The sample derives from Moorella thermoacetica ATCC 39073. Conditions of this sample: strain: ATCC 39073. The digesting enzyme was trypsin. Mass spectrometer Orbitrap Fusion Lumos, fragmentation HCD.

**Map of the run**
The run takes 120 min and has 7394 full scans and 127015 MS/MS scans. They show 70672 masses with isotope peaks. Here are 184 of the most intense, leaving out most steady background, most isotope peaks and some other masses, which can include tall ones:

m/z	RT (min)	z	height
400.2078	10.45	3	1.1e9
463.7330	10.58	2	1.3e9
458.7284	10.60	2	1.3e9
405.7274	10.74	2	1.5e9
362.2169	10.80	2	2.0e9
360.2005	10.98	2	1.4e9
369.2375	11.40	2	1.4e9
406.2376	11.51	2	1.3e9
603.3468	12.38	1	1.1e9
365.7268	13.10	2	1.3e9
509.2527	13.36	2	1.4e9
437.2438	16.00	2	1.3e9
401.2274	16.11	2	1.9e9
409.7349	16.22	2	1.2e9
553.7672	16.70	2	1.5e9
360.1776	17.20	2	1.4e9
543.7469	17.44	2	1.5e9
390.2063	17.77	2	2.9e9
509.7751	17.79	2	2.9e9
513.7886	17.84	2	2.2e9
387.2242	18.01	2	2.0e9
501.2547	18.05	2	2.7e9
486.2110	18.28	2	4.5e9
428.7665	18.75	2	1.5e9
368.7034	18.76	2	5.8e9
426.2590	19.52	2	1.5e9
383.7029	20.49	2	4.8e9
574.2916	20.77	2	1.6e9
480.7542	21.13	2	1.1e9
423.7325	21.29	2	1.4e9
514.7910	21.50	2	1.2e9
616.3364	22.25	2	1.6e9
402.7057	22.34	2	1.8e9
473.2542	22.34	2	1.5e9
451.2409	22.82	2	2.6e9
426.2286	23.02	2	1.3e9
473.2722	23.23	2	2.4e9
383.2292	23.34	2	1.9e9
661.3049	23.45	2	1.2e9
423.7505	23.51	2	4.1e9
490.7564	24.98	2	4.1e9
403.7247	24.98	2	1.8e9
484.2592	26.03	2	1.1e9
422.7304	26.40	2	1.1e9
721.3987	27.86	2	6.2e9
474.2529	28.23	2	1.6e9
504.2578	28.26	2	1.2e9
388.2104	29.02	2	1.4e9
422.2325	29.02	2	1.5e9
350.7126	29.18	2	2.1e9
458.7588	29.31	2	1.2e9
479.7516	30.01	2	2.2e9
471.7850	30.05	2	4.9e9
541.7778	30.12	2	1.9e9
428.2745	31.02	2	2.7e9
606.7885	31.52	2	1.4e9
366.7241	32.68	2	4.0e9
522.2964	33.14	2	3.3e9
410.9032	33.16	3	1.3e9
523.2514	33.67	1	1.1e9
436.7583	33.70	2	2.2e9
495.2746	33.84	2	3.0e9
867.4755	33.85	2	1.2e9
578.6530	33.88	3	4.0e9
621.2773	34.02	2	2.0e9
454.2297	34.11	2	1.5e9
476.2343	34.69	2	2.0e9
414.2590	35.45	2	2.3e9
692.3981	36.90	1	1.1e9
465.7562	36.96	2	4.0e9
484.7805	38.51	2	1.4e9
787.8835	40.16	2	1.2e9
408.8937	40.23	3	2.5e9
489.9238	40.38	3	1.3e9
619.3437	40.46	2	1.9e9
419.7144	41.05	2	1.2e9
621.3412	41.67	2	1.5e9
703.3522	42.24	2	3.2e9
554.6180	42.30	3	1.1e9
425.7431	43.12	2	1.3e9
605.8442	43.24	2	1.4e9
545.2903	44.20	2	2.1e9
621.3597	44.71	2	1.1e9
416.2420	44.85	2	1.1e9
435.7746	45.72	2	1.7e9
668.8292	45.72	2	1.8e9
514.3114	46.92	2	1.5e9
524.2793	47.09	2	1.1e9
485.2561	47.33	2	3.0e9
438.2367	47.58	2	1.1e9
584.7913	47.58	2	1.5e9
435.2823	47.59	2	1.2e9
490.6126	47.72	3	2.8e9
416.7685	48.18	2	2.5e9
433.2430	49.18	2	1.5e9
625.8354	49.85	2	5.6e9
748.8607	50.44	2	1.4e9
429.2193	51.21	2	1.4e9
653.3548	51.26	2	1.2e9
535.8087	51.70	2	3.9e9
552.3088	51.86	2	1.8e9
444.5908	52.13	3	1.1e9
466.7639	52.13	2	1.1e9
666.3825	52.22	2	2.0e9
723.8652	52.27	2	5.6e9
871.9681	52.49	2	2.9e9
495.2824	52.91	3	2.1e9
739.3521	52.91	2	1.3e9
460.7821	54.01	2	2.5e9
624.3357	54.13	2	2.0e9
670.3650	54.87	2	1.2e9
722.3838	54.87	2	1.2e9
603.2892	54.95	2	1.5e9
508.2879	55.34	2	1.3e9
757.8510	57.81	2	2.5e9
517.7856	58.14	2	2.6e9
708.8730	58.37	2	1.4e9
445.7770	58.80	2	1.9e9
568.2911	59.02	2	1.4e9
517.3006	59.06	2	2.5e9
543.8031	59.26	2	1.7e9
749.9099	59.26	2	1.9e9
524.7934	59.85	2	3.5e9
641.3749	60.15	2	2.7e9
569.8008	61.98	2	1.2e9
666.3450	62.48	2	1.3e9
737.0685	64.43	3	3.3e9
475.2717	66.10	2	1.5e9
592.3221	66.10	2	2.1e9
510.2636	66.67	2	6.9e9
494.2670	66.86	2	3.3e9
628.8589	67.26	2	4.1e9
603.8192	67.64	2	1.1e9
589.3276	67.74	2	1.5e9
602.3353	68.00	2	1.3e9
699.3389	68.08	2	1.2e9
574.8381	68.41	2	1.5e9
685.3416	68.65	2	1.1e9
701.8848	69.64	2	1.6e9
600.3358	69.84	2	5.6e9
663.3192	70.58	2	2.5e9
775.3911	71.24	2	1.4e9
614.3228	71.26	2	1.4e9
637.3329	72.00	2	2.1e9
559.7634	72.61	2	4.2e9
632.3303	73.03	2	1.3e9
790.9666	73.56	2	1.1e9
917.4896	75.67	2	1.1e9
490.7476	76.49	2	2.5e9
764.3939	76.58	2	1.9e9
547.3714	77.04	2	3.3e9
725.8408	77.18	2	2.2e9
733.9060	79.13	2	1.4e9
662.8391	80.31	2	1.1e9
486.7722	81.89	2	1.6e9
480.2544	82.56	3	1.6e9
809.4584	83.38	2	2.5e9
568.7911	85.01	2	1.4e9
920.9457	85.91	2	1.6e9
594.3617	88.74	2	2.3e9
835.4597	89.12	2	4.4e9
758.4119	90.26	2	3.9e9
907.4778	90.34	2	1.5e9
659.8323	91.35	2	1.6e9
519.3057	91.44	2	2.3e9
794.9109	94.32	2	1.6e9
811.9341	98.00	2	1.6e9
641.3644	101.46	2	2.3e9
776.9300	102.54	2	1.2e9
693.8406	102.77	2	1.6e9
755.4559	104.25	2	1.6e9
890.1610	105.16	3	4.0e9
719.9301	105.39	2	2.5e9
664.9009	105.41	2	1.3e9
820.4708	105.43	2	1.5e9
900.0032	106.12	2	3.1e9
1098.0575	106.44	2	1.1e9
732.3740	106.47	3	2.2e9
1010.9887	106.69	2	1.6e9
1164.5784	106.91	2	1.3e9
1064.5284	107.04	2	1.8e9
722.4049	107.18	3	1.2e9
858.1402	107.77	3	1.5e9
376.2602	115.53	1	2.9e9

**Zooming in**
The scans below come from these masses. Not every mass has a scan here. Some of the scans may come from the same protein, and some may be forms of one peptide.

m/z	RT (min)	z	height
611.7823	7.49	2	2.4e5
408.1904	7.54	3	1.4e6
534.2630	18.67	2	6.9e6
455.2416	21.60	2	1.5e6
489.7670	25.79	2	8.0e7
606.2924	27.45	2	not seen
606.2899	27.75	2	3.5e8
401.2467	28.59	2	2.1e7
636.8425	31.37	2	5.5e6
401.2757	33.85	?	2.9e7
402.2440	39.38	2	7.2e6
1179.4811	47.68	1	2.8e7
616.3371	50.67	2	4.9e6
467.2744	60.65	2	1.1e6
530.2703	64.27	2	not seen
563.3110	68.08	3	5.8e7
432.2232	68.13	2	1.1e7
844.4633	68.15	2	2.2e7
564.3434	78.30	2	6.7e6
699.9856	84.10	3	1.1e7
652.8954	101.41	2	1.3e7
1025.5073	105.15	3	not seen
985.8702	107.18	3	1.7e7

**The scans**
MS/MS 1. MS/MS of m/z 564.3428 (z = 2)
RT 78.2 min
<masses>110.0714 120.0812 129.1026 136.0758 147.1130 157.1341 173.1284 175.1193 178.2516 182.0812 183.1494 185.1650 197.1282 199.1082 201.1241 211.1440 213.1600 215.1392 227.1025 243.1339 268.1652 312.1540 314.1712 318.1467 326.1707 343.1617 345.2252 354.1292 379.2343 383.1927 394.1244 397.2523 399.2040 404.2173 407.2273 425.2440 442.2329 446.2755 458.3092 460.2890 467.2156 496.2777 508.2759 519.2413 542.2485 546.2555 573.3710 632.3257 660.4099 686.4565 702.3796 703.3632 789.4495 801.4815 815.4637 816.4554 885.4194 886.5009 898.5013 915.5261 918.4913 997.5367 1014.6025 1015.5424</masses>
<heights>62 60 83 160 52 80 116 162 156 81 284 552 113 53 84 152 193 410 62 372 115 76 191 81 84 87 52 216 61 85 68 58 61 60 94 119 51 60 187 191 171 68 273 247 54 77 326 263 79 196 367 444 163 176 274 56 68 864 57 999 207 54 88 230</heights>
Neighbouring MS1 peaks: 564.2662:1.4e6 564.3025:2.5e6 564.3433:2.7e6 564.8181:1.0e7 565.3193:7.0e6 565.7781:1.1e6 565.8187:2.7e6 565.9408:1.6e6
Match: LVNDLLTLAR (firm)
Source protein: histidine kinase (Moth_1130, Q2RJE5)
Ion assignments: 915.5261 [y8], 185.1650 [a2], 573.3710 [y5], 686.4565 [y6], 213.1600 [b2], 460.2890 [y4], 801.4815 [y7], 175.1193 [y1], 1014.6025 [y9], 343.1617 [NDL internal], 898.5013 [y8-NH3], 442.2329 [b4]
Likely interfering peptide: LEALEDLGIR, charge 2, m/z 564.82; its peaks: 243.1339 [b2], 314.1712 [b3], 345.2252 [y3], 458.3092 [y4], 702.3796 [y6], 815.4637 [y7], 886.5009 [y8], 1015.5424 [y9]

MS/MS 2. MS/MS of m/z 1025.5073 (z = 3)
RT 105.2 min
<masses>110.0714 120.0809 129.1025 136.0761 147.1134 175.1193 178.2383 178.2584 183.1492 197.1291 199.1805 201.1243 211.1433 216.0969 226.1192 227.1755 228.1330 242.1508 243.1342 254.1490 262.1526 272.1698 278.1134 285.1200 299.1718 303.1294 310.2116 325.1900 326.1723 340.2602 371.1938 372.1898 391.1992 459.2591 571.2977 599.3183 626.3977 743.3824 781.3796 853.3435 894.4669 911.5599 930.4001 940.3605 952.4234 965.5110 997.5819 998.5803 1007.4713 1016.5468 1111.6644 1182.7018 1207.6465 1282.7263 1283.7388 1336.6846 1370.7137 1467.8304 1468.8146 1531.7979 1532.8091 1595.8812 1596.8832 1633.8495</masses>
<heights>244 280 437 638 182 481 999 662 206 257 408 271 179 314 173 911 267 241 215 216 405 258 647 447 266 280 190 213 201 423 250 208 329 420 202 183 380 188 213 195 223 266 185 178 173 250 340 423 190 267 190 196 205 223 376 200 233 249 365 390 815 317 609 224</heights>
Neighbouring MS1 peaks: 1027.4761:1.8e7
Match: no reliable match
Several fragments fit a peptide of similar m/z: ILLIGAGQTALSGNLPLLQR, charge 2, m/z 1024.61; its peaks: 175.1193 [y1], 227.1755 [b2], 340.2602 [b3], 626.3977 [y5], 997.5819 [y9], 1467.8304 [y14], 1595.8812 [y16]

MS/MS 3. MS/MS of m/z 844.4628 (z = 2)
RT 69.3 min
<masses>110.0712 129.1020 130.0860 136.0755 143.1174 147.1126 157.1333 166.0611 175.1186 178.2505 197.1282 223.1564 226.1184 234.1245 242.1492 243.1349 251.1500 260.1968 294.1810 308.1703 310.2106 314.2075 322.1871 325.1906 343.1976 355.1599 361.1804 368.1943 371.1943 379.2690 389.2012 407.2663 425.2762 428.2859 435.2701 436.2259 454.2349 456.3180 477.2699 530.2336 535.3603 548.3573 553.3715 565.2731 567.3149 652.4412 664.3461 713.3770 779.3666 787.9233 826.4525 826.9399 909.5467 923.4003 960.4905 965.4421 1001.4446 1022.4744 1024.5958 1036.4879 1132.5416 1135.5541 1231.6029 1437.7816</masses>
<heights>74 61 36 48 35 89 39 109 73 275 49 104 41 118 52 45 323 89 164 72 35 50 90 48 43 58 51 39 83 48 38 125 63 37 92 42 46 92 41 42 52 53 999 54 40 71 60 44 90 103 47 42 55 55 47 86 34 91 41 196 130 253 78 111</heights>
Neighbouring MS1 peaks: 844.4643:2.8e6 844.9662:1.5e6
Match: LHGQEVDWAVPPVIK (firm)
Source protein: Copper amine oxidase-like protein (Moth_1857, Q2RHD2)
Ion assignments: 553.3715 [y5], 251.1500 [b2], 1135.5541 [b10], 1036.4879 [b9], 294.1810 [VPP internal], 407.2663 [PPVI internal], 1437.7816 [y13], 223.1564 [a2], 787.9233 [y14++], 456.3180 [y4], 779.3666 [b7], 147.1126 [y1], 260.1968 [y2], 965.4421 [b8], 110.0712 [imm H], 308.1703 [b3], 652.4412 [y6], 129.1020 [y1-H2O], 664.3461 [b6], 909.5467 [y8], 565.2731 [b5], 197.1282 [VP internal], 436.2259 [b4], 1024.5958 [y9], 130.0860 [y1-NH3], 310.2106 [PVI internal]

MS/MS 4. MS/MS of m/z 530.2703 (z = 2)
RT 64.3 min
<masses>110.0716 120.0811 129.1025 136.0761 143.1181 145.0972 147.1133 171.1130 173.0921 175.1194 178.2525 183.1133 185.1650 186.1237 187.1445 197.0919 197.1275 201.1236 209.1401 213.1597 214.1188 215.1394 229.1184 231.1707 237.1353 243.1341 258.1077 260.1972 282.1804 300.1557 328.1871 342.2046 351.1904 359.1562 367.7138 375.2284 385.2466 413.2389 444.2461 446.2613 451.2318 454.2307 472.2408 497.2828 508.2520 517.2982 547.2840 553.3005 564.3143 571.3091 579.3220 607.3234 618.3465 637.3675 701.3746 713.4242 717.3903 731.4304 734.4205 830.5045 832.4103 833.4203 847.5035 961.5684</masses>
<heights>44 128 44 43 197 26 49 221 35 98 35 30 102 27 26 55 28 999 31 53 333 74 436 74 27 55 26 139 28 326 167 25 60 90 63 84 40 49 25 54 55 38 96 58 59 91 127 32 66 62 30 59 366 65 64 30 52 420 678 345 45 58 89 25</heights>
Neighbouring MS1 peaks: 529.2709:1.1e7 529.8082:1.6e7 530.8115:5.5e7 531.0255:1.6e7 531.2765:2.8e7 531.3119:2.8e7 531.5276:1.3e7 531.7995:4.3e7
Match: DLEHIFER as its M+1 isotope (firm)
Source protein: histidine kinase (Moth_1130, Q2RJE5)
Ion assignments: 201.1236 [a2], 229.1184 [b2], 120.0811 [imm F], 547.2840 [y4-NH3], 175.1194 [y1], 564.3143 [y4], 701.3746 [y5], 351.1904 [y5++], 451.2318 [y3], 110.0716 [imm H]

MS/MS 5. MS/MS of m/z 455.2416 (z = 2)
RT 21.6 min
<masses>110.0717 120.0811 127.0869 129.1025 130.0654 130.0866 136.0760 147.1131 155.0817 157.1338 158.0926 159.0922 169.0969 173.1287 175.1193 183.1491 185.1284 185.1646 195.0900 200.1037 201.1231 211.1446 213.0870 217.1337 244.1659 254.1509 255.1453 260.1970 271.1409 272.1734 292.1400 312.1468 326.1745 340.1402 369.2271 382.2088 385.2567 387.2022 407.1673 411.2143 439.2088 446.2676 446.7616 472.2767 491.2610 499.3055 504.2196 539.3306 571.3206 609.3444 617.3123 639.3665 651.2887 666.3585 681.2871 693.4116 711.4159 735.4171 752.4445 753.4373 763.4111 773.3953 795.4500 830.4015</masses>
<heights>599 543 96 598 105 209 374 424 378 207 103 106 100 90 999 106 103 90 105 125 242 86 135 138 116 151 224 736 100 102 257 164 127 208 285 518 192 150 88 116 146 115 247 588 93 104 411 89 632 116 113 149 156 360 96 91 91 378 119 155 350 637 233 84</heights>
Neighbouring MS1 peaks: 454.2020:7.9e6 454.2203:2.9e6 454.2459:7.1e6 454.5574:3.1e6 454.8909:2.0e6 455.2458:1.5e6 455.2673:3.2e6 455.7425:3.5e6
Match: DTGPGIPPR (fair)
Source protein: histidine kinase (Moth_1130, Q2RJE5), if the peptide is right
Ion assignments: 175.1193 [y1], 369.2271 [y3], 255.1453 [y2-NH3], 158.0926 [y1-NH3], 272.1734 [y2], 693.4116 [y7], 539.3306 [y5]
Likely interfering peptide: FPGHPDLK, charge 2, m/z 455.74; its peaks: 147.1131 [y1], 260.1970 [y2], 439.2088 [b4], 472.2767 [y4], 651.2887 [b6], 666.3585 [y6], 763.4111 [y7]

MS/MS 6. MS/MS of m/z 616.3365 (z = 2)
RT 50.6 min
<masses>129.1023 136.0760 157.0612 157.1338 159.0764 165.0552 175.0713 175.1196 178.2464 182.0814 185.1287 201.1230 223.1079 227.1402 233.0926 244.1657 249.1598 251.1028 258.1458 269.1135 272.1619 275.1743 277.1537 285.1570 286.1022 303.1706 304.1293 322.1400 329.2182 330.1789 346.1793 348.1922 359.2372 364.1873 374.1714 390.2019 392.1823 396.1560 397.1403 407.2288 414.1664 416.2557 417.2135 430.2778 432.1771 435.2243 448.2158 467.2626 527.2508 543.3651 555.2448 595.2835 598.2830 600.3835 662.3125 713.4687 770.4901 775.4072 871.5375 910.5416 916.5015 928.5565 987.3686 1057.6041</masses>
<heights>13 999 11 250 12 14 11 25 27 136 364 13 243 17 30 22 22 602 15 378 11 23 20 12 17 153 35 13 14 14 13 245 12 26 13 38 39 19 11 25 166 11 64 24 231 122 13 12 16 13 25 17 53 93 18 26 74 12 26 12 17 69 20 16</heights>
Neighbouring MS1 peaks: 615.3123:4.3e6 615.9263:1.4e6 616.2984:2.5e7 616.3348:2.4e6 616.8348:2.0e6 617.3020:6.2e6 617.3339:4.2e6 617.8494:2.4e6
Match: SSEGTGLGLAIAR (good)
Source protein: histidine kinase (Moth_1130, Q2RJE5)
Ion assignments: 600.3835 [y6], 770.4901 [y8], 928.5565 [y10], 713.4687 [y7], 871.5375 [y9], 175.1196 [y1], 430.2778 [y4], 286.1022 [b3-H2O], 1057.6041 [y11], 543.3651 [y5], 910.5416 [y10-H2O], 359.2372 [y3], 157.0612 [b2-H2O], 175.0713 [b2]

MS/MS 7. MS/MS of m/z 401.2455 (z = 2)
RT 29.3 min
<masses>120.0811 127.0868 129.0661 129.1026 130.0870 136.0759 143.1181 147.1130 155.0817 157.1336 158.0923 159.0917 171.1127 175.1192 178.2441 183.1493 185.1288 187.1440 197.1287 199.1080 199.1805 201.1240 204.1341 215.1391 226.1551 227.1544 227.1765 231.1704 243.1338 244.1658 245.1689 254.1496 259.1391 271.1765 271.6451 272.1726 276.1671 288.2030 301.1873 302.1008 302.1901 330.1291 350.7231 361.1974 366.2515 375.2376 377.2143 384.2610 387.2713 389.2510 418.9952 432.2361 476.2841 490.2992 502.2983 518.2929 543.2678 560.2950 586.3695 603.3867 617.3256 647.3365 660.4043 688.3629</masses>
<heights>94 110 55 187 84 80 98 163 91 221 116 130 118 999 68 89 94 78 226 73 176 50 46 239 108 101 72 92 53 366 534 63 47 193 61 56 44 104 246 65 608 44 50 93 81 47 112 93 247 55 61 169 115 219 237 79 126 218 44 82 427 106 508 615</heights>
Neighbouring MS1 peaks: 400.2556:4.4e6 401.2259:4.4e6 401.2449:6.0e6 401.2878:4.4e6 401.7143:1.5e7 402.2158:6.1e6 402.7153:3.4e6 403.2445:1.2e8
Match: TPLTTIR (firm)
Source protein: histidine kinase (Moth_1130, Q2RJE5)
Ion assignments: 175.1192 [y1], 490.2992 [y4], 271.1765 [y2-NH3], 171.1127 [a2], 158.0923 [y1-NH3], 288.2030 [y2], 603.3867 [y5], 199.1080 [b2], 389.2510 [y3], 350.7231 [y6++]
Likely interfering peptide: IADDVLR, charge 2, m/z 401.23; its peaks: 185.1288 [b2], 387.2713 [y3], 502.2983 [y4], 617.3256 [y5], 688.3629 [y6]

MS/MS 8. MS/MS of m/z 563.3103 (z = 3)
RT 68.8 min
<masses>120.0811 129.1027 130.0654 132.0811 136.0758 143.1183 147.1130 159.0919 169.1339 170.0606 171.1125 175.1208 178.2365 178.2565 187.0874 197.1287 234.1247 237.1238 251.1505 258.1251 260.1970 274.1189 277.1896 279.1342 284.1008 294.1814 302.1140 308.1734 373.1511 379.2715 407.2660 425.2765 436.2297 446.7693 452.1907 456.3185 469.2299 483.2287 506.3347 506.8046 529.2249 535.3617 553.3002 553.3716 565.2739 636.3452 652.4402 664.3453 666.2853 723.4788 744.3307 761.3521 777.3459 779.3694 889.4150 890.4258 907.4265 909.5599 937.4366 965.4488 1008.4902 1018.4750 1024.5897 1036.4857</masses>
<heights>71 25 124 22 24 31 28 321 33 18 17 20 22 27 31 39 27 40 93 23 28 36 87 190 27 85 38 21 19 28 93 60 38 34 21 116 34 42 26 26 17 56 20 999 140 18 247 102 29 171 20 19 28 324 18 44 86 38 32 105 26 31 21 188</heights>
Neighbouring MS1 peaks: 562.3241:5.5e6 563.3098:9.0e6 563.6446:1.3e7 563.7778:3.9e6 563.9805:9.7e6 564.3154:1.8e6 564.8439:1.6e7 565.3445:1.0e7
The same neutral mass as scan 3, at another charge. Shared peaks include that scan's b9, y1, y2, y4, y5, y6, y8 and y9.
Match: LHGQEVDWAVPPVIK (firm)
Source protein: Copper amine oxidase-like protein (Moth_1857, Q2RHD2)
Ion assignments: 553.3716 [y5], 779.3694 [b7], 159.0919 [imm W], 652.4402 [y6], 1036.4857 [b9], 723.4788 [y7], 565.2739 [b5], 456.3185 [y4], 965.4488 [b8], 664.3453 [b6], 251.1505 [b2], 407.2660 [PPVI internal], 277.1896 [y5++], 294.1814 [VPP internal], 483.2287 [b8++], 197.1287 [VP internal], 302.1140 [DW internal], 909.5599 [y8], 436.2297 [b4], 274.1189 [DW-CO internal], 446.7693 [y8-NH3++], 169.1339 [VP-CO internal], 143.1183 [AV-CO internal], 1018.4750 [b9-H2O], 260.1970 [y2], 147.1130 [y1], 1008.4902 [a9], 129.1027 [y1-H2O], 258.1251 [WA internal], 308.1734 [b3], 452.1907 [HGQE internal], 1024.5897 [y9], 373.1511 [DWA internal], 761.3521 [b7-H2O], 636.3452 [a6], 171.1125 [AV internal]

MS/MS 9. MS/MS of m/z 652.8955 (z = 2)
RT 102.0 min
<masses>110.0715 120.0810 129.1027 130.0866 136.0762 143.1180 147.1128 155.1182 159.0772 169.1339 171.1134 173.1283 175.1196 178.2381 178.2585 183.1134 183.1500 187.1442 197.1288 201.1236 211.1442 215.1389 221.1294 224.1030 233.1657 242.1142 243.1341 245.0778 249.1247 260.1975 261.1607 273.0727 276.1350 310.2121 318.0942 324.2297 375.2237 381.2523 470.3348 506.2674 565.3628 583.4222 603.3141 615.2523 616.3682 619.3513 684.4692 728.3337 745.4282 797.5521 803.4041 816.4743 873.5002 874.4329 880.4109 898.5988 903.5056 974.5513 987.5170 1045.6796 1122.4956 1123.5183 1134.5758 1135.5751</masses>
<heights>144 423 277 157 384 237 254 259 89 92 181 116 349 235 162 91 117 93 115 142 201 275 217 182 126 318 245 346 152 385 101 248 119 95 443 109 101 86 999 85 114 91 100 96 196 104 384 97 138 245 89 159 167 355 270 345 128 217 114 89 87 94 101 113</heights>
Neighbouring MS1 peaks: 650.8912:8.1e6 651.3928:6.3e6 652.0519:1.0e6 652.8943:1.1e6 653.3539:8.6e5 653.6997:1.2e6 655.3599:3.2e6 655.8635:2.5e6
Match: GTTFTITIPLLK (firm)
Source protein: histidine kinase (Moth_1130, Q2RJE5)
Ion assignments: 470.3348 [y4], 120.0810 [imm F], 260.1975 [y2], 684.4692 [y6], 898.5988 [y8], 242.1142 [b3-H2O], 129.1027 [y1-H2O], 147.1128 [y1], 797.5521 [y7], 130.0866 [y1-NH3], 324.2297 [IPL internal], 603.3141 [b6-H2O], 583.4222 [y5], 1045.6796 [y9], 159.0772 [b2]

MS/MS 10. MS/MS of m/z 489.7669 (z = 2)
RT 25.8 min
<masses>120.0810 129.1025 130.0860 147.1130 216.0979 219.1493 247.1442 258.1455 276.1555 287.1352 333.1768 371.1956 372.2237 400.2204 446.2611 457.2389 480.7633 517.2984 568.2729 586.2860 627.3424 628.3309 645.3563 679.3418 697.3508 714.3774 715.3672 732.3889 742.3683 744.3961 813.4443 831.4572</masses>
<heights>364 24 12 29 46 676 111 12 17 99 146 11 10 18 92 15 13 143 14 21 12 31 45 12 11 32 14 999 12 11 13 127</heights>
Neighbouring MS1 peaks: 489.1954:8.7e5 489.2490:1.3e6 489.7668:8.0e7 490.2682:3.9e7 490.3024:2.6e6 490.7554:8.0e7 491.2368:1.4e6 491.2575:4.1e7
Match: FVSQALGEK (firm)
Source protein: Copper amine oxidase-like protein (Moth_1857, Q2RHD2)
Ion assignments: 732.3889 [y7], 219.1493 [a2], 120.0810 [imm F], 333.1768 [y3], 517.2984 [y5], 831.4572 [y8], 247.1442 [b2], 287.1352 [SQA internal], 446.2611 [y4], 216.0979 [SQ internal], 645.3563 [y6], 714.3774 [y7-H2O], 628.3309 [y6-NH3], 147.1130 [y1], 129.1025 [y1-H2O], 400.2204 [SQAL internal], 276.1555 [y2], 715.3672 [y7-NH3], 813.4443 [y8-H2O], 480.7633 [parent-H2O++], 258.1455 [y2-H2O], 130.0860 [y1-NH3], 627.3424 [y6-H2O], 371.1956 [ALGE internal]

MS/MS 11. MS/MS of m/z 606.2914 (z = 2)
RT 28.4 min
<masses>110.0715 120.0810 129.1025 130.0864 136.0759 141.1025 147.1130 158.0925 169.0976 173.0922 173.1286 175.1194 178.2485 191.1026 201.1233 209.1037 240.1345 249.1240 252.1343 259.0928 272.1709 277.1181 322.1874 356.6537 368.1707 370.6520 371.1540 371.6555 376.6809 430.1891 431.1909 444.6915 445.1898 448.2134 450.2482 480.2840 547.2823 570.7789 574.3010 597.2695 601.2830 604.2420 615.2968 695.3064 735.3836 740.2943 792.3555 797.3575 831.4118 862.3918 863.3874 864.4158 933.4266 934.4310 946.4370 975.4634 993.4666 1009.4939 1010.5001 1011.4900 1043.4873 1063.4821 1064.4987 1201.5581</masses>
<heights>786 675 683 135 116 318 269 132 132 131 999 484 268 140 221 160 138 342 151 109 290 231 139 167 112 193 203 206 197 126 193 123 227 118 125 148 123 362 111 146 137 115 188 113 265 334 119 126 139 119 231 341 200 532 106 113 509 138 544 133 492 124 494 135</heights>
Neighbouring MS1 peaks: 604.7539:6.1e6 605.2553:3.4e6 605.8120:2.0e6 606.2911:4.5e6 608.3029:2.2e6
Match: APPDWAGANGQK (good)
Source protein: Copper amine oxidase-like protein (Moth_1857, Q2RHD2)
Ion assignments: 129.1025 [y1-H2O], 1043.4873 [y10], 570.7789 [y11++], 141.1025 [a2], 147.1130 [y1], 831.4118 [y8], 130.0864 [y1-NH3], 169.0976 [b2], 862.3918 [b9-H2O], 695.3064 [b7], 574.3010 [y6], 946.4370 [y9]

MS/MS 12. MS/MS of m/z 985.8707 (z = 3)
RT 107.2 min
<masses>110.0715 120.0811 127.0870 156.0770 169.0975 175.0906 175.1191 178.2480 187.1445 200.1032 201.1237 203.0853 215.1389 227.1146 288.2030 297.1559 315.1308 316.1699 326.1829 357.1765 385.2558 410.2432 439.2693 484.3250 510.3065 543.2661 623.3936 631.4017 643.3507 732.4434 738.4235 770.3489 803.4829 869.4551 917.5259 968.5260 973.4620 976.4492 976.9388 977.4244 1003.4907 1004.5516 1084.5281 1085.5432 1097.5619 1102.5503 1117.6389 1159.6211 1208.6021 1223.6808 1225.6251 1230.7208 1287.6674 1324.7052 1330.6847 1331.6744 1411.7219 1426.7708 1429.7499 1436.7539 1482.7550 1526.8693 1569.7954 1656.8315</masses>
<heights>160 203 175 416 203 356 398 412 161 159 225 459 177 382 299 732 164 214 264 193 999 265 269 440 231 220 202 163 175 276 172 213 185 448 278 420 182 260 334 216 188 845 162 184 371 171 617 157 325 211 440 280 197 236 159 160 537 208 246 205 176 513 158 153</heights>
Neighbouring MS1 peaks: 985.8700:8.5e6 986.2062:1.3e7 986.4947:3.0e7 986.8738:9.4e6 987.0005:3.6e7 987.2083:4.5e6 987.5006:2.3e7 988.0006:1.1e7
Match: VFTVNGQEQVLDVPAQLISNATFVPLR (firm)
Source protein: Copper amine oxidase-like protein (Moth_1857, Q2RHD2)
Ion assignments: 385.2558 [y3], 1004.5516 [y9], 297.1559 [PAQ internal], 1117.6389 [y10], 1411.7219 [b13-H2O], 1526.8693 [y14], 484.3250 [y4], 175.1191 [y1], 288.2030 [y2], 1230.7208 [y11], 917.5259 [y8], 732.4434 [y6], 410.2432 [PAQL internal], 1429.7499 [b13], 120.0811 [imm F], 357.1765 [EQV internal], 1003.4907 [b9], 803.4829 [y7], 1085.5432 [b10-NH3], 1102.5503 [b10], 315.1308 [GQE internal], 631.4017 [y5], 1084.5281 [b10-H2O], 1330.6847 [b12]

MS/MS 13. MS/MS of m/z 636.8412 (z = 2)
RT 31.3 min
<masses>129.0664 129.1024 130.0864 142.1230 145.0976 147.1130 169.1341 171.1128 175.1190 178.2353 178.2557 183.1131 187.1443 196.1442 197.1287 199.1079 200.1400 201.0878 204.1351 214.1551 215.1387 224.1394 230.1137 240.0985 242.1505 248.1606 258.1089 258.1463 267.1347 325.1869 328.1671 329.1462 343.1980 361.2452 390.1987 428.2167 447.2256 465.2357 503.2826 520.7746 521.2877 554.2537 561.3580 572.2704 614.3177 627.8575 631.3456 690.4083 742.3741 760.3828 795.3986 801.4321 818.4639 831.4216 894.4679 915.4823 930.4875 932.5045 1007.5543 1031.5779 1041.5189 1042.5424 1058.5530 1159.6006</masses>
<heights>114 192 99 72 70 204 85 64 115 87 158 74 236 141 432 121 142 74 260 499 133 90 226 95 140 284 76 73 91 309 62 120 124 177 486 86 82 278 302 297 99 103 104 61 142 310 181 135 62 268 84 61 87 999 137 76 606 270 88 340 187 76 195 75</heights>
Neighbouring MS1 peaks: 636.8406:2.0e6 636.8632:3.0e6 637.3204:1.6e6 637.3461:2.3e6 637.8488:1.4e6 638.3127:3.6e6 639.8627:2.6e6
Match: LTQVAEQIGEGK (firm)
Source protein: histidine kinase (Moth_1130, Q2RJE5)
Ion assignments: 831.4216 [y8], 930.4875 [y9], 390.1987 [y4], 197.1287 [b2-H2O], 325.1869 [b3-H2O], 503.2826 [y5], 520.7746 [y10-H2O++], 760.3828 [y7], 204.1351 [y2], 187.1443 [a2], 230.1137 [TQ internal], 147.1130 [y1], 1058.5530 [y10], 129.1024 [y1-H2O], 1041.5189 [y10-NH3], 631.3456 [y6], 614.3177 [y6-NH3], 215.1387 [b2], 343.1980 [b3], 329.1462 [AEQ internal], 130.0864 [y1-NH3], 240.0985 [EQ-H2O internal], 428.2167 [QVAE internal], 258.1089 [EQ internal], 1159.6006 [y11], 201.0878 [AE internal], 171.1128 [VA internal], 742.3741 [y7-H2O]
Likely interfering peptide: QIVNQETVITK, charge 2, m/z 636.86; its peaks: 242.1505 [b2], 248.1606 [y2], 361.2452 [y3], 561.3580 [y5], 690.4083 [y6], 818.4639 [y7], 932.5045 [y8], 1031.5779 [y9]

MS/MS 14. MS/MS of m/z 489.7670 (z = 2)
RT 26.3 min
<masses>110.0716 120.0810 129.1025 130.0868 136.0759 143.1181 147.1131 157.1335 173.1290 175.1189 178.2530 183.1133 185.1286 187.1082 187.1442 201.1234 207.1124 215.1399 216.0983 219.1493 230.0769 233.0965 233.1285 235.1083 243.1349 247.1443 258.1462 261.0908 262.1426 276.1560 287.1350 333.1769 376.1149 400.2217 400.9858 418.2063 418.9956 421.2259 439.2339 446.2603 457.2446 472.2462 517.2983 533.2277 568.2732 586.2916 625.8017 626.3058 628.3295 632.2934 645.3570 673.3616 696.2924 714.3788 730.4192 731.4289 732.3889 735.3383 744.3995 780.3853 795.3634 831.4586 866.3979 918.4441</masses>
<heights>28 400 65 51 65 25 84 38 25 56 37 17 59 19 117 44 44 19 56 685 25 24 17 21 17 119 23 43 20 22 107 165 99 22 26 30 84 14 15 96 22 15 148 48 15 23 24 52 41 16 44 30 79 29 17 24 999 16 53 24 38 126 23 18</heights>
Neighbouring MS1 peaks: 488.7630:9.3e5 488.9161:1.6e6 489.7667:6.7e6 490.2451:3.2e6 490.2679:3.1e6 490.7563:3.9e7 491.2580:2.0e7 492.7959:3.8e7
The same precursor as scan 10 and at about the same time. Shared peaks include that scan's y1, y2, y3, y4, y5, y6, y7 and y8.
Match: FVSQALGEK (firm)
Source protein: Copper amine oxidase-like protein (Moth_1857, Q2RHD2)
Ion assignments: 732.3889 [y7], 219.1493 [a2], 120.0810 [imm F], 333.1769 [y3], 517.2983 [y5], 831.4586 [y8], 247.1443 [b2], 287.1350 [SQA internal], 446.2603 [y4], 147.1131 [y1], 129.1025 [y1-H2O], 185.1286 [AL internal], 216.0983 [SQ internal], 130.0868 [y1-NH3], 645.3570 [y6], 628.3295 [y6-NH3], 157.1335 [AL-CO internal], 714.3788 [y7-H2O], 258.1462 [y2-H2O], 400.2217 [SQAL internal], 276.1560 [y2], 187.1082 [VS internal]

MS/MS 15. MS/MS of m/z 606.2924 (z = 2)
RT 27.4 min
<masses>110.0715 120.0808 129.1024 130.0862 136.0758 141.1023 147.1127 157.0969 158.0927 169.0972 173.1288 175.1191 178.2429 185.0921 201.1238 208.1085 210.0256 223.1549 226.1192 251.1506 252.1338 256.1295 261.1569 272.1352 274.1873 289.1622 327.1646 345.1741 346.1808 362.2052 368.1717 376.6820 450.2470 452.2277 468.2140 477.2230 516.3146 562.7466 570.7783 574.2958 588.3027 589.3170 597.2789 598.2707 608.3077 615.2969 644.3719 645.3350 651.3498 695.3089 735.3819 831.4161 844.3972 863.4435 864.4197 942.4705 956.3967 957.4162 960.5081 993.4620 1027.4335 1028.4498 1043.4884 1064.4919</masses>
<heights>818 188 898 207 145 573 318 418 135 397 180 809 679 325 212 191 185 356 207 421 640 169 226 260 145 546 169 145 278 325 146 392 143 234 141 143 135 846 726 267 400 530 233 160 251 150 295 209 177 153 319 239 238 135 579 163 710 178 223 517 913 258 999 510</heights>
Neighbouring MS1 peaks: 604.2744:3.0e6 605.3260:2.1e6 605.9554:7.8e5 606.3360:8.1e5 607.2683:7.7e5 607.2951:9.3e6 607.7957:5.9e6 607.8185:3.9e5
The same precursor as scan 11. Shared peaks include that scan's b2, b7, y1, y6, y8, y10 and y11++.
Match: APPDWAGANGQK (firm)
Source protein: Copper amine oxidase-like protein (Moth_1857, Q2RHD2)
Ion assignments: 1043.4884 [y10], 129.1024 [y1-H2O], 570.7783 [y11++], 141.1023 [a2], 169.0972 [b2], 147.1127 [y1], 574.2958 [y6], 831.4161 [y8], 597.2789 [parent-H2O++], 645.3350 [y7], 130.0862 [y1-NH3], 695.3089 [b7]

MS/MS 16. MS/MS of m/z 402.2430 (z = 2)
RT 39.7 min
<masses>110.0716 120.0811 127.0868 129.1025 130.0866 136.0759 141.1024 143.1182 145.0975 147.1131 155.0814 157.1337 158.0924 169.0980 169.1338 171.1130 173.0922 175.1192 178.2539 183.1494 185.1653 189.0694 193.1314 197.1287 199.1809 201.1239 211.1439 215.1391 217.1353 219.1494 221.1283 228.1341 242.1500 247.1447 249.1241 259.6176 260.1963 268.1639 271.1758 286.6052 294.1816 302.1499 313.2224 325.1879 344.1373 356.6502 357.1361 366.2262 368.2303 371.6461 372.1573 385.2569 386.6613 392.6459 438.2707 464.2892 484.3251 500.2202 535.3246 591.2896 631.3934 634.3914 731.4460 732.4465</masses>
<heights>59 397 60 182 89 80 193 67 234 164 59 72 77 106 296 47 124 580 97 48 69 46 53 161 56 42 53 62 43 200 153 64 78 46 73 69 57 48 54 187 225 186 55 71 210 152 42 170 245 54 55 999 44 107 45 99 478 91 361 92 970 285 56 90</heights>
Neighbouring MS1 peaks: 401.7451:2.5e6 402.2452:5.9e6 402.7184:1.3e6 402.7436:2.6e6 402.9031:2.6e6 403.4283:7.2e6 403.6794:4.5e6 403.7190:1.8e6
Against scan 12, this peptide measures about 2152.12 Da lighter. The peaks in common include scan 12's y1, y3, y4, y5 and y6.
Match: ATFVPLR (firm)
Source protein: Copper amine oxidase-like protein (Moth_1857, Q2RHD2)
Ion assignments: 385.2569 [y3], 631.3934 [y5], 175.1192 [y1], 484.3251 [y4], 120.0811 [imm F], 169.1338 [VP-CO internal], 368.2303 [y3-NH3], 145.0975 [a2], 219.1494 [FV-CO internal], 302.1499 [b3-H2O], 197.1287 [VP internal], 221.1283 [TF-CO internal], 173.0922 [b2], 732.4465 [y6], 158.0924 [y1-NH3], 249.1241 [TF internal], 155.0814 [b2-H2O], 271.1758 [y2-NH3], 211.1439 [PL internal], 183.1494 [PL-CO internal], 247.1447 [FV internal]

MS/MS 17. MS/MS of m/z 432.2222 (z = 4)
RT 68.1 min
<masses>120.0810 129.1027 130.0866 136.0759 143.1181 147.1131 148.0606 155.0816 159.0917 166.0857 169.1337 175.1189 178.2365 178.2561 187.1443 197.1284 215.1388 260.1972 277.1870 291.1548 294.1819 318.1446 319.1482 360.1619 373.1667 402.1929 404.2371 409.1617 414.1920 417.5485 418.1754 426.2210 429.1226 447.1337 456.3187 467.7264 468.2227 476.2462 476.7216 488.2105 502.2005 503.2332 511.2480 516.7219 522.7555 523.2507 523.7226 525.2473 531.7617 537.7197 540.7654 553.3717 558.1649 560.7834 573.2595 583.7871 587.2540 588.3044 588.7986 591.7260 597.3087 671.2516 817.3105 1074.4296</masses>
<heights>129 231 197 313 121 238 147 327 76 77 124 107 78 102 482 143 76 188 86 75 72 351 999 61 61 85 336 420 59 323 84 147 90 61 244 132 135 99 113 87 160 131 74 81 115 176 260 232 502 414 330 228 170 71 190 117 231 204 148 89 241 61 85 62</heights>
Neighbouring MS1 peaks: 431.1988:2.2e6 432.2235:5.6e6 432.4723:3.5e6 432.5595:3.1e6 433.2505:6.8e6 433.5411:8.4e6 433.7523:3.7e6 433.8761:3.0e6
Relative to scan 3, this peptide measures about 37.95 Da heavier. The peaks in common include that scan's y1, y2, y4 and y5. Moved by the same mass: that scan's b7 to 817.3105, b9 to 1074.4296.
Match: LHGQEVDWAVPPVIK and a calcium ion in place of two protons (+37.947 Da), position not fixed by the fragments (good)
Source protein: Copper amine oxidase-like protein (Moth_1857, Q2RHD2)
Ion assignments: 409.1617 [b7++], 537.7197 [b9++], 456.3187 [y4], 147.1131 [y1], 129.1027 [y1-H2O], 587.2540 [b10++], 553.3717 [y5], 130.0866 [y1-NH3], 260.1972 [y2], 523.2507 [y9-NH3++], 502.2005 [b8++], 277.1870 [y5++], 817.3105 [b7], 159.0917 [imm W], 294.1819 [VPP internal], 1074.4296 [b9]

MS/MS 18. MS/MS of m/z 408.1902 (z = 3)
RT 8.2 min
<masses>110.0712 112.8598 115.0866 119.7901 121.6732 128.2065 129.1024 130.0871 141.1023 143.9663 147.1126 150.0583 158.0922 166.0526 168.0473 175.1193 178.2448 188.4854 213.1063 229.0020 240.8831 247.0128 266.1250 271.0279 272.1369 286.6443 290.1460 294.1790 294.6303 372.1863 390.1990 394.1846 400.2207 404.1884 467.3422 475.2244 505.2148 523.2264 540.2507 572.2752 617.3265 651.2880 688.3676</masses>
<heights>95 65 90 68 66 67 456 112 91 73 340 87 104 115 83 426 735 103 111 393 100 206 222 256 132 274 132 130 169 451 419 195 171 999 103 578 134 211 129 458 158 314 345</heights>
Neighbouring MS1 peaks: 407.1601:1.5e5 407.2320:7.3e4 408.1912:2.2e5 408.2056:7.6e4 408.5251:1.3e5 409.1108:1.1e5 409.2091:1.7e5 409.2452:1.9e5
Match: AGHQEQPAGGDR (firm)
Source protein: Copper amine oxidase-like protein (Moth_1857, Q2RHD2)
Ion assignments: 404.1884 [y4], 475.2244 [y5], 572.2752 [y6], 175.1193 [y1], 651.2880 [b6], 286.6443 [y6++], 266.1250 [b3], 523.2264 [b5], 394.1846 [b4], 505.2148 [b5-H2O], 272.1369 [y2-H2O], 290.1460 [y2], 158.0922 [y1-NH3], 110.0712 [imm H]

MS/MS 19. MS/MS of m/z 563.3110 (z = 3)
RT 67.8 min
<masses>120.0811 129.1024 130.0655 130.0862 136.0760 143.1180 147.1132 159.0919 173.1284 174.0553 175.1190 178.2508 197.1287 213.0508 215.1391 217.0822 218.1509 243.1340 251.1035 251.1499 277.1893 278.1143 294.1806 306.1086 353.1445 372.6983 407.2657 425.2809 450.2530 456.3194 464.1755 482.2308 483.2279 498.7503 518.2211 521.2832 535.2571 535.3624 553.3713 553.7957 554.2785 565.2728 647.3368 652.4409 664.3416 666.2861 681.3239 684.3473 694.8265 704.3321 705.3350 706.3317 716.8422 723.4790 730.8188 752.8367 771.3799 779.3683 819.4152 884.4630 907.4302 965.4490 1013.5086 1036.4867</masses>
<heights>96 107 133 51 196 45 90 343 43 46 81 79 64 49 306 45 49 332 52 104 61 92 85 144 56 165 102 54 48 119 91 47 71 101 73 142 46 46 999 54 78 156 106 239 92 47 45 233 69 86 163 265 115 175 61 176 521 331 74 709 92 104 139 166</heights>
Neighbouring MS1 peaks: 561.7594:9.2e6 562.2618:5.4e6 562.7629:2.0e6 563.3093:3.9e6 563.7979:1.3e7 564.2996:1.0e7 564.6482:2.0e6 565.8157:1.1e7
Same neutral mass as scan 3, in a different charge state, but 2 min earlier. The peaks in common include that scan's b6, b7, b8, b9, y1, y4, y5 and y6.
Match: LHGQEVDWAVPPVIK (firm)
Source protein: Copper amine oxidase-like protein (Moth_1857, Q2RHD2)
Ion assignments: 553.3713 [y5], 159.0919 [imm W], 779.3683 [b7], 652.4409 [y6], 723.4790 [y7], 1036.4867 [b9], 565.2728 [b5], 456.3194 [y4], 129.1024 [y1-H2O], 965.4490 [b8], 251.1499 [b2], 407.2657 [PPVI internal], 664.3416 [b6], 147.1132 [y1], 294.1806 [VPP internal], 483.2279 [b8++], 277.1893 [y5++], 130.0862 [y1-NH3]
Likely interfering peptide: LELSYAQFR, charge 2, m/z 563.80; its peaks: 175.1190 [y1], 243.1340 [b2], 521.2832 [y4], 684.3473 [y5], 771.3799 [y6], 884.4630 [y7], 1013.5086 [y8]

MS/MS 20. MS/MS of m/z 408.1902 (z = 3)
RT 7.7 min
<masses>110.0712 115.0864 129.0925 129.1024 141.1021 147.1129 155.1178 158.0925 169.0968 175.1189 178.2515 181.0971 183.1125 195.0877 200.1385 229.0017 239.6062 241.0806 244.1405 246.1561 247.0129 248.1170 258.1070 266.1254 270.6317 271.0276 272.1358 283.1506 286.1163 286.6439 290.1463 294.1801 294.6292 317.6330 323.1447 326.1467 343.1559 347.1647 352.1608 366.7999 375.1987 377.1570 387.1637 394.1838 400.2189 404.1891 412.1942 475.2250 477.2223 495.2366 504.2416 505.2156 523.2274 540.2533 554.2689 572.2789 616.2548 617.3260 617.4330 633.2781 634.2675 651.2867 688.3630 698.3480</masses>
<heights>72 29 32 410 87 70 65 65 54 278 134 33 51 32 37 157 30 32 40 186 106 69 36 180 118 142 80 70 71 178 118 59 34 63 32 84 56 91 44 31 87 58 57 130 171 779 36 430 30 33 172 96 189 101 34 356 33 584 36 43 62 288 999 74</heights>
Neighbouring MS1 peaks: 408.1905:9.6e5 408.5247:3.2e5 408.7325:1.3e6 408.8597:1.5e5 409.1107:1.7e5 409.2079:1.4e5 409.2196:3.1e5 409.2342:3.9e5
The same precursor as scan 18 and at about the same time. Recurring here: scan 18's b5, b6, y1, y2, y4, y5, y6 and y6++.
Match: AGHQEQPAGGDR (firm)
Source protein: Copper amine oxidase-like protein (Moth_1857, Q2RHD2)
Ion assignments: 404.1891 [y4], 475.2250 [y5], 572.2789 [y6], 651.2867 [b6], 175.1189 [y1], 523.2274 [b5], 266.1254 [b3], 286.6439 [y6++], 394.1838 [b4], 290.1463 [y2], 505.2156 [b5-H2O], 347.1647 [y3], 141.1021 [PA-CO internal], 326.1467 [b6++], 272.1358 [y2-H2O], 110.0712 [imm H], 248.1170 [b3-H2O], 158.0925 [y1-NH3], 317.6330 [b6-NH3++], 377.1570 [b4-NH3], 387.1637 [y4-NH3], 169.0968 [PA internal], 633.2781 [b6-H2O], 258.1070 [QE internal], 554.2689 [y6-H2O], 323.1447 [GHQ internal], 195.0877 [GH internal]
Likely interfering peptide: KALEEAR, charge 2, m/z 408.73; its peaks: 200.1385 [b2], 246.1561 [y2], 375.1987 [y3], 504.2416 [y4], 617.3260 [y5], 688.3630 [y6]

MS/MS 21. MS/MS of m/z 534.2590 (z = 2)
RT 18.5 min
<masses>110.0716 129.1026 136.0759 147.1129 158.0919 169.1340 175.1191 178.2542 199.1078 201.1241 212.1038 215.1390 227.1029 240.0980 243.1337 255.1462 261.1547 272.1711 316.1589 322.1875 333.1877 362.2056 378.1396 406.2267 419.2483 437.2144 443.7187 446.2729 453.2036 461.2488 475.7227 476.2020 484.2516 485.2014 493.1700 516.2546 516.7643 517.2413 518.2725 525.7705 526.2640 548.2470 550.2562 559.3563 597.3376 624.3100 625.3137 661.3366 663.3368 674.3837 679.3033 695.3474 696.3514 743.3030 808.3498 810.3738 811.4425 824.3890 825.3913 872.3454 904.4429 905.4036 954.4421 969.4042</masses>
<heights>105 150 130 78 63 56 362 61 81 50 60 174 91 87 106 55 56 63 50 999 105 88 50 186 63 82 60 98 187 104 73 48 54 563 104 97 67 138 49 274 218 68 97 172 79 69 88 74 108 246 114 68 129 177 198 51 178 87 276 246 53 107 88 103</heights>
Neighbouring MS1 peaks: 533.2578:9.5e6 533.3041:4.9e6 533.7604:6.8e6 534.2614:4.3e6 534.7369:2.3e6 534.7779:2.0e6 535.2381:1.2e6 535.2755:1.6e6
Match: LEEAYSAQR as its M+1 isotope (fair)
Source protein: histidine kinase (Moth_1130, Q2RJE5), if the peptide is right
Ion assignments: 175.1191 [y1], 825.3913 [y7 M+1], 215.1390 [a2], 136.0759 [imm Y], 696.3514 [y6 M+1], 243.1337 [b2], 461.2488 [y4], 625.3137 [y5 M+1], 824.3890 [y7], 624.3100 [y5], 695.3474 [y6], 158.0919 [y1-NH3]

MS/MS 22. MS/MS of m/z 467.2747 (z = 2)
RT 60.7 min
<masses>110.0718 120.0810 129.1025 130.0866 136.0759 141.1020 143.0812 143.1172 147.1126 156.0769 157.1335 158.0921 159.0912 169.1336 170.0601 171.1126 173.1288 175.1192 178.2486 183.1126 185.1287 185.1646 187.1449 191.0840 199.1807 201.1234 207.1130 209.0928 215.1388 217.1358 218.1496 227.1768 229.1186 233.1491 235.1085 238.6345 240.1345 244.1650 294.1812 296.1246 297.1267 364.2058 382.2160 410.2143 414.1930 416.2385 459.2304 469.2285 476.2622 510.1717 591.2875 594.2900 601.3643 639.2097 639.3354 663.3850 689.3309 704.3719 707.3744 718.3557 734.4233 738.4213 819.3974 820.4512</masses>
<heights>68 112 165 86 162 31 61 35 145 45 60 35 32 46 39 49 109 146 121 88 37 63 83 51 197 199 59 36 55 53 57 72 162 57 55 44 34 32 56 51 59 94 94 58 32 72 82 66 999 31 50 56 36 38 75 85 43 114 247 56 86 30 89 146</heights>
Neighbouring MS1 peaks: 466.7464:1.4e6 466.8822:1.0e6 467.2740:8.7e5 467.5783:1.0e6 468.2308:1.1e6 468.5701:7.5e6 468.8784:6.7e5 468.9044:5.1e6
Match: ILLDNAFK (firm)
Source protein: histidine kinase (Moth_1130, Q2RJE5)
Ion assignments: 707.3744 [y6], 199.1807 [a2], 129.1025 [y1-H2O], 820.4512 [y7], 147.1126 [y1], 120.0810 [imm F], 130.0866 [y1-NH3], 227.1768 [b2], 594.2900 [y5], 294.1812 [y2], 240.1345 [y4++]

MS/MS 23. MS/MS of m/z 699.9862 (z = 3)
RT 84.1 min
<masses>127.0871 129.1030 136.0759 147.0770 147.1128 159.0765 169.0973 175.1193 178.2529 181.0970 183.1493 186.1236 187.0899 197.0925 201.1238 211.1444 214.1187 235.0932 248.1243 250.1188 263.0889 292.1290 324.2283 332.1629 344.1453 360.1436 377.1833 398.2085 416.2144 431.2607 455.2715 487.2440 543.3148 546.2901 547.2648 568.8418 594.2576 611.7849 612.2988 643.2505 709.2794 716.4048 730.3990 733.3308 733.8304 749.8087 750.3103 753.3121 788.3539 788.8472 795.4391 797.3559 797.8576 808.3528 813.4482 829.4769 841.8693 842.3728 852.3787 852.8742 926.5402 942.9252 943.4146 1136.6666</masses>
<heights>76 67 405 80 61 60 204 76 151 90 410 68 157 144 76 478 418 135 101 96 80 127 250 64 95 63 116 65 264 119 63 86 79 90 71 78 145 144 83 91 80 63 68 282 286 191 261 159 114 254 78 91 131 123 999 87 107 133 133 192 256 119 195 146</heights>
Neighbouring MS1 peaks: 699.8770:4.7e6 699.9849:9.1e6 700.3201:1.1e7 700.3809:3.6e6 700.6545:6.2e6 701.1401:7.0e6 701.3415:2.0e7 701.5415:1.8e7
Match: VNYQQGADEGAIVDIAPATGA plus a calcium ion in place of two protons (+37.947 Da), site not determined (tentative)
Source protein: Copper amine oxidase-like protein (Moth_1857, Q2RHD2), if the peptide is right
Ion assignments: 214.1187 [b2], 136.0759 [imm Y], 416.2144 [y5], 753.3121 [y8], 197.0925 [b2-NH3], 852.3787 [y9], 377.1833 [b3], 248.1243 [y3], 147.0770 [y2], 186.1236 [a2], 398.2085 [y5-H2O]

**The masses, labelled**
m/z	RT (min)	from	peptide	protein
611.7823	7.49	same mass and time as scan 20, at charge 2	AGHQEQPAGGDR	Copper amine oxidase-like protein (Q2RHD2)
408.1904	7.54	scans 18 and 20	AGHQEQPAGGDR	Copper amine oxidase-like protein (Q2RHD2)
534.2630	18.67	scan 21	LEEAYSAQR as its M+1 isotope (uncertain)	histidine kinase (Q2RJE5), if the peptide is right
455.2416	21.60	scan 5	DTGPGIPPR (uncertain)	histidine kinase (Q2RJE5), if the peptide is right
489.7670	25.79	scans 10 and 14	FVSQALGEK	Copper amine oxidase-like protein (Q2RHD2)
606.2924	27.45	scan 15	APPDWAGANGQK	Copper amine oxidase-like protein (Q2RHD2)
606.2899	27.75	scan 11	APPDWAGANGQK	Copper amine oxidase-like protein (Q2RHD2)
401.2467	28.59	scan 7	TPLTTIR	histidine kinase (Q2RJE5)
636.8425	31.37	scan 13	LTQVAEQIGEGK	histidine kinase (Q2RJE5)
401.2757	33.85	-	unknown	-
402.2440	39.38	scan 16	ATFVPLR	Copper amine oxidase-like protein (Q2RHD2)
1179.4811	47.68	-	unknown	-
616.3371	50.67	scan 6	SSEGTGLGLAIAR	histidine kinase (Q2RJE5)
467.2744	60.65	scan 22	ILLDNAFK	histidine kinase (Q2RJE5)
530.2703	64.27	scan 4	DLEHIFER as its M+1 isotope	histidine kinase (Q2RJE5)
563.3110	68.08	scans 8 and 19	LHGQEVDWAVPPVIK	Copper amine oxidase-like protein (Q2RHD2)
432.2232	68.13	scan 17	LHGQEVDWAVPPVIK with a calcium ion in place of two protons (+37.947 Da); the site is not settled	Copper amine oxidase-like protein (Q2RHD2)
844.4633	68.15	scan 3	LHGQEVDWAVPPVIK	Copper amine oxidase-like protein (Q2RHD2)
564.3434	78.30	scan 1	LVNDLLTLAR	histidine kinase (Q2RJE5)
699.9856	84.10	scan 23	VNYQQGADEGAIVDIAPATGA plus a calcium ion in place of two protons (+37.947 Da), site not determined (only a guess)	Copper amine oxidase-like protein (Q2RHD2), if the peptide is right
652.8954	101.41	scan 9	GTTFTITIPLLK	histidine kinase (Q2RJE5)
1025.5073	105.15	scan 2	unknown	-
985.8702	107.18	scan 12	VFTVNGQEQVLDVPAQLISNATFVPLR	Copper amine oxidase-like protein (Q2RHD2)

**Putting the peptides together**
- Scans 1, 4, 6, 7, 9, 13 and 22: 7 peptides of histidine kinase (Moth_1130, Q2RJE5). These scans cover residues 193-204, 260-266, 300-309, 368-375, 410-417, 426-438 and 457-468 of its 469 residues. Scans 5 and 21 may belong here too.
- Scans 3, 8, 10, 11, 12, 14, 15, 16, 17, 18, 19 and 20: 6 peptides of Copper amine oxidase-like protein (Moth_1857, Q2RHD2). These scans cover residues 25-48, 99-113 and 158-193 of its 214 residues. Scan 23 may belong here too.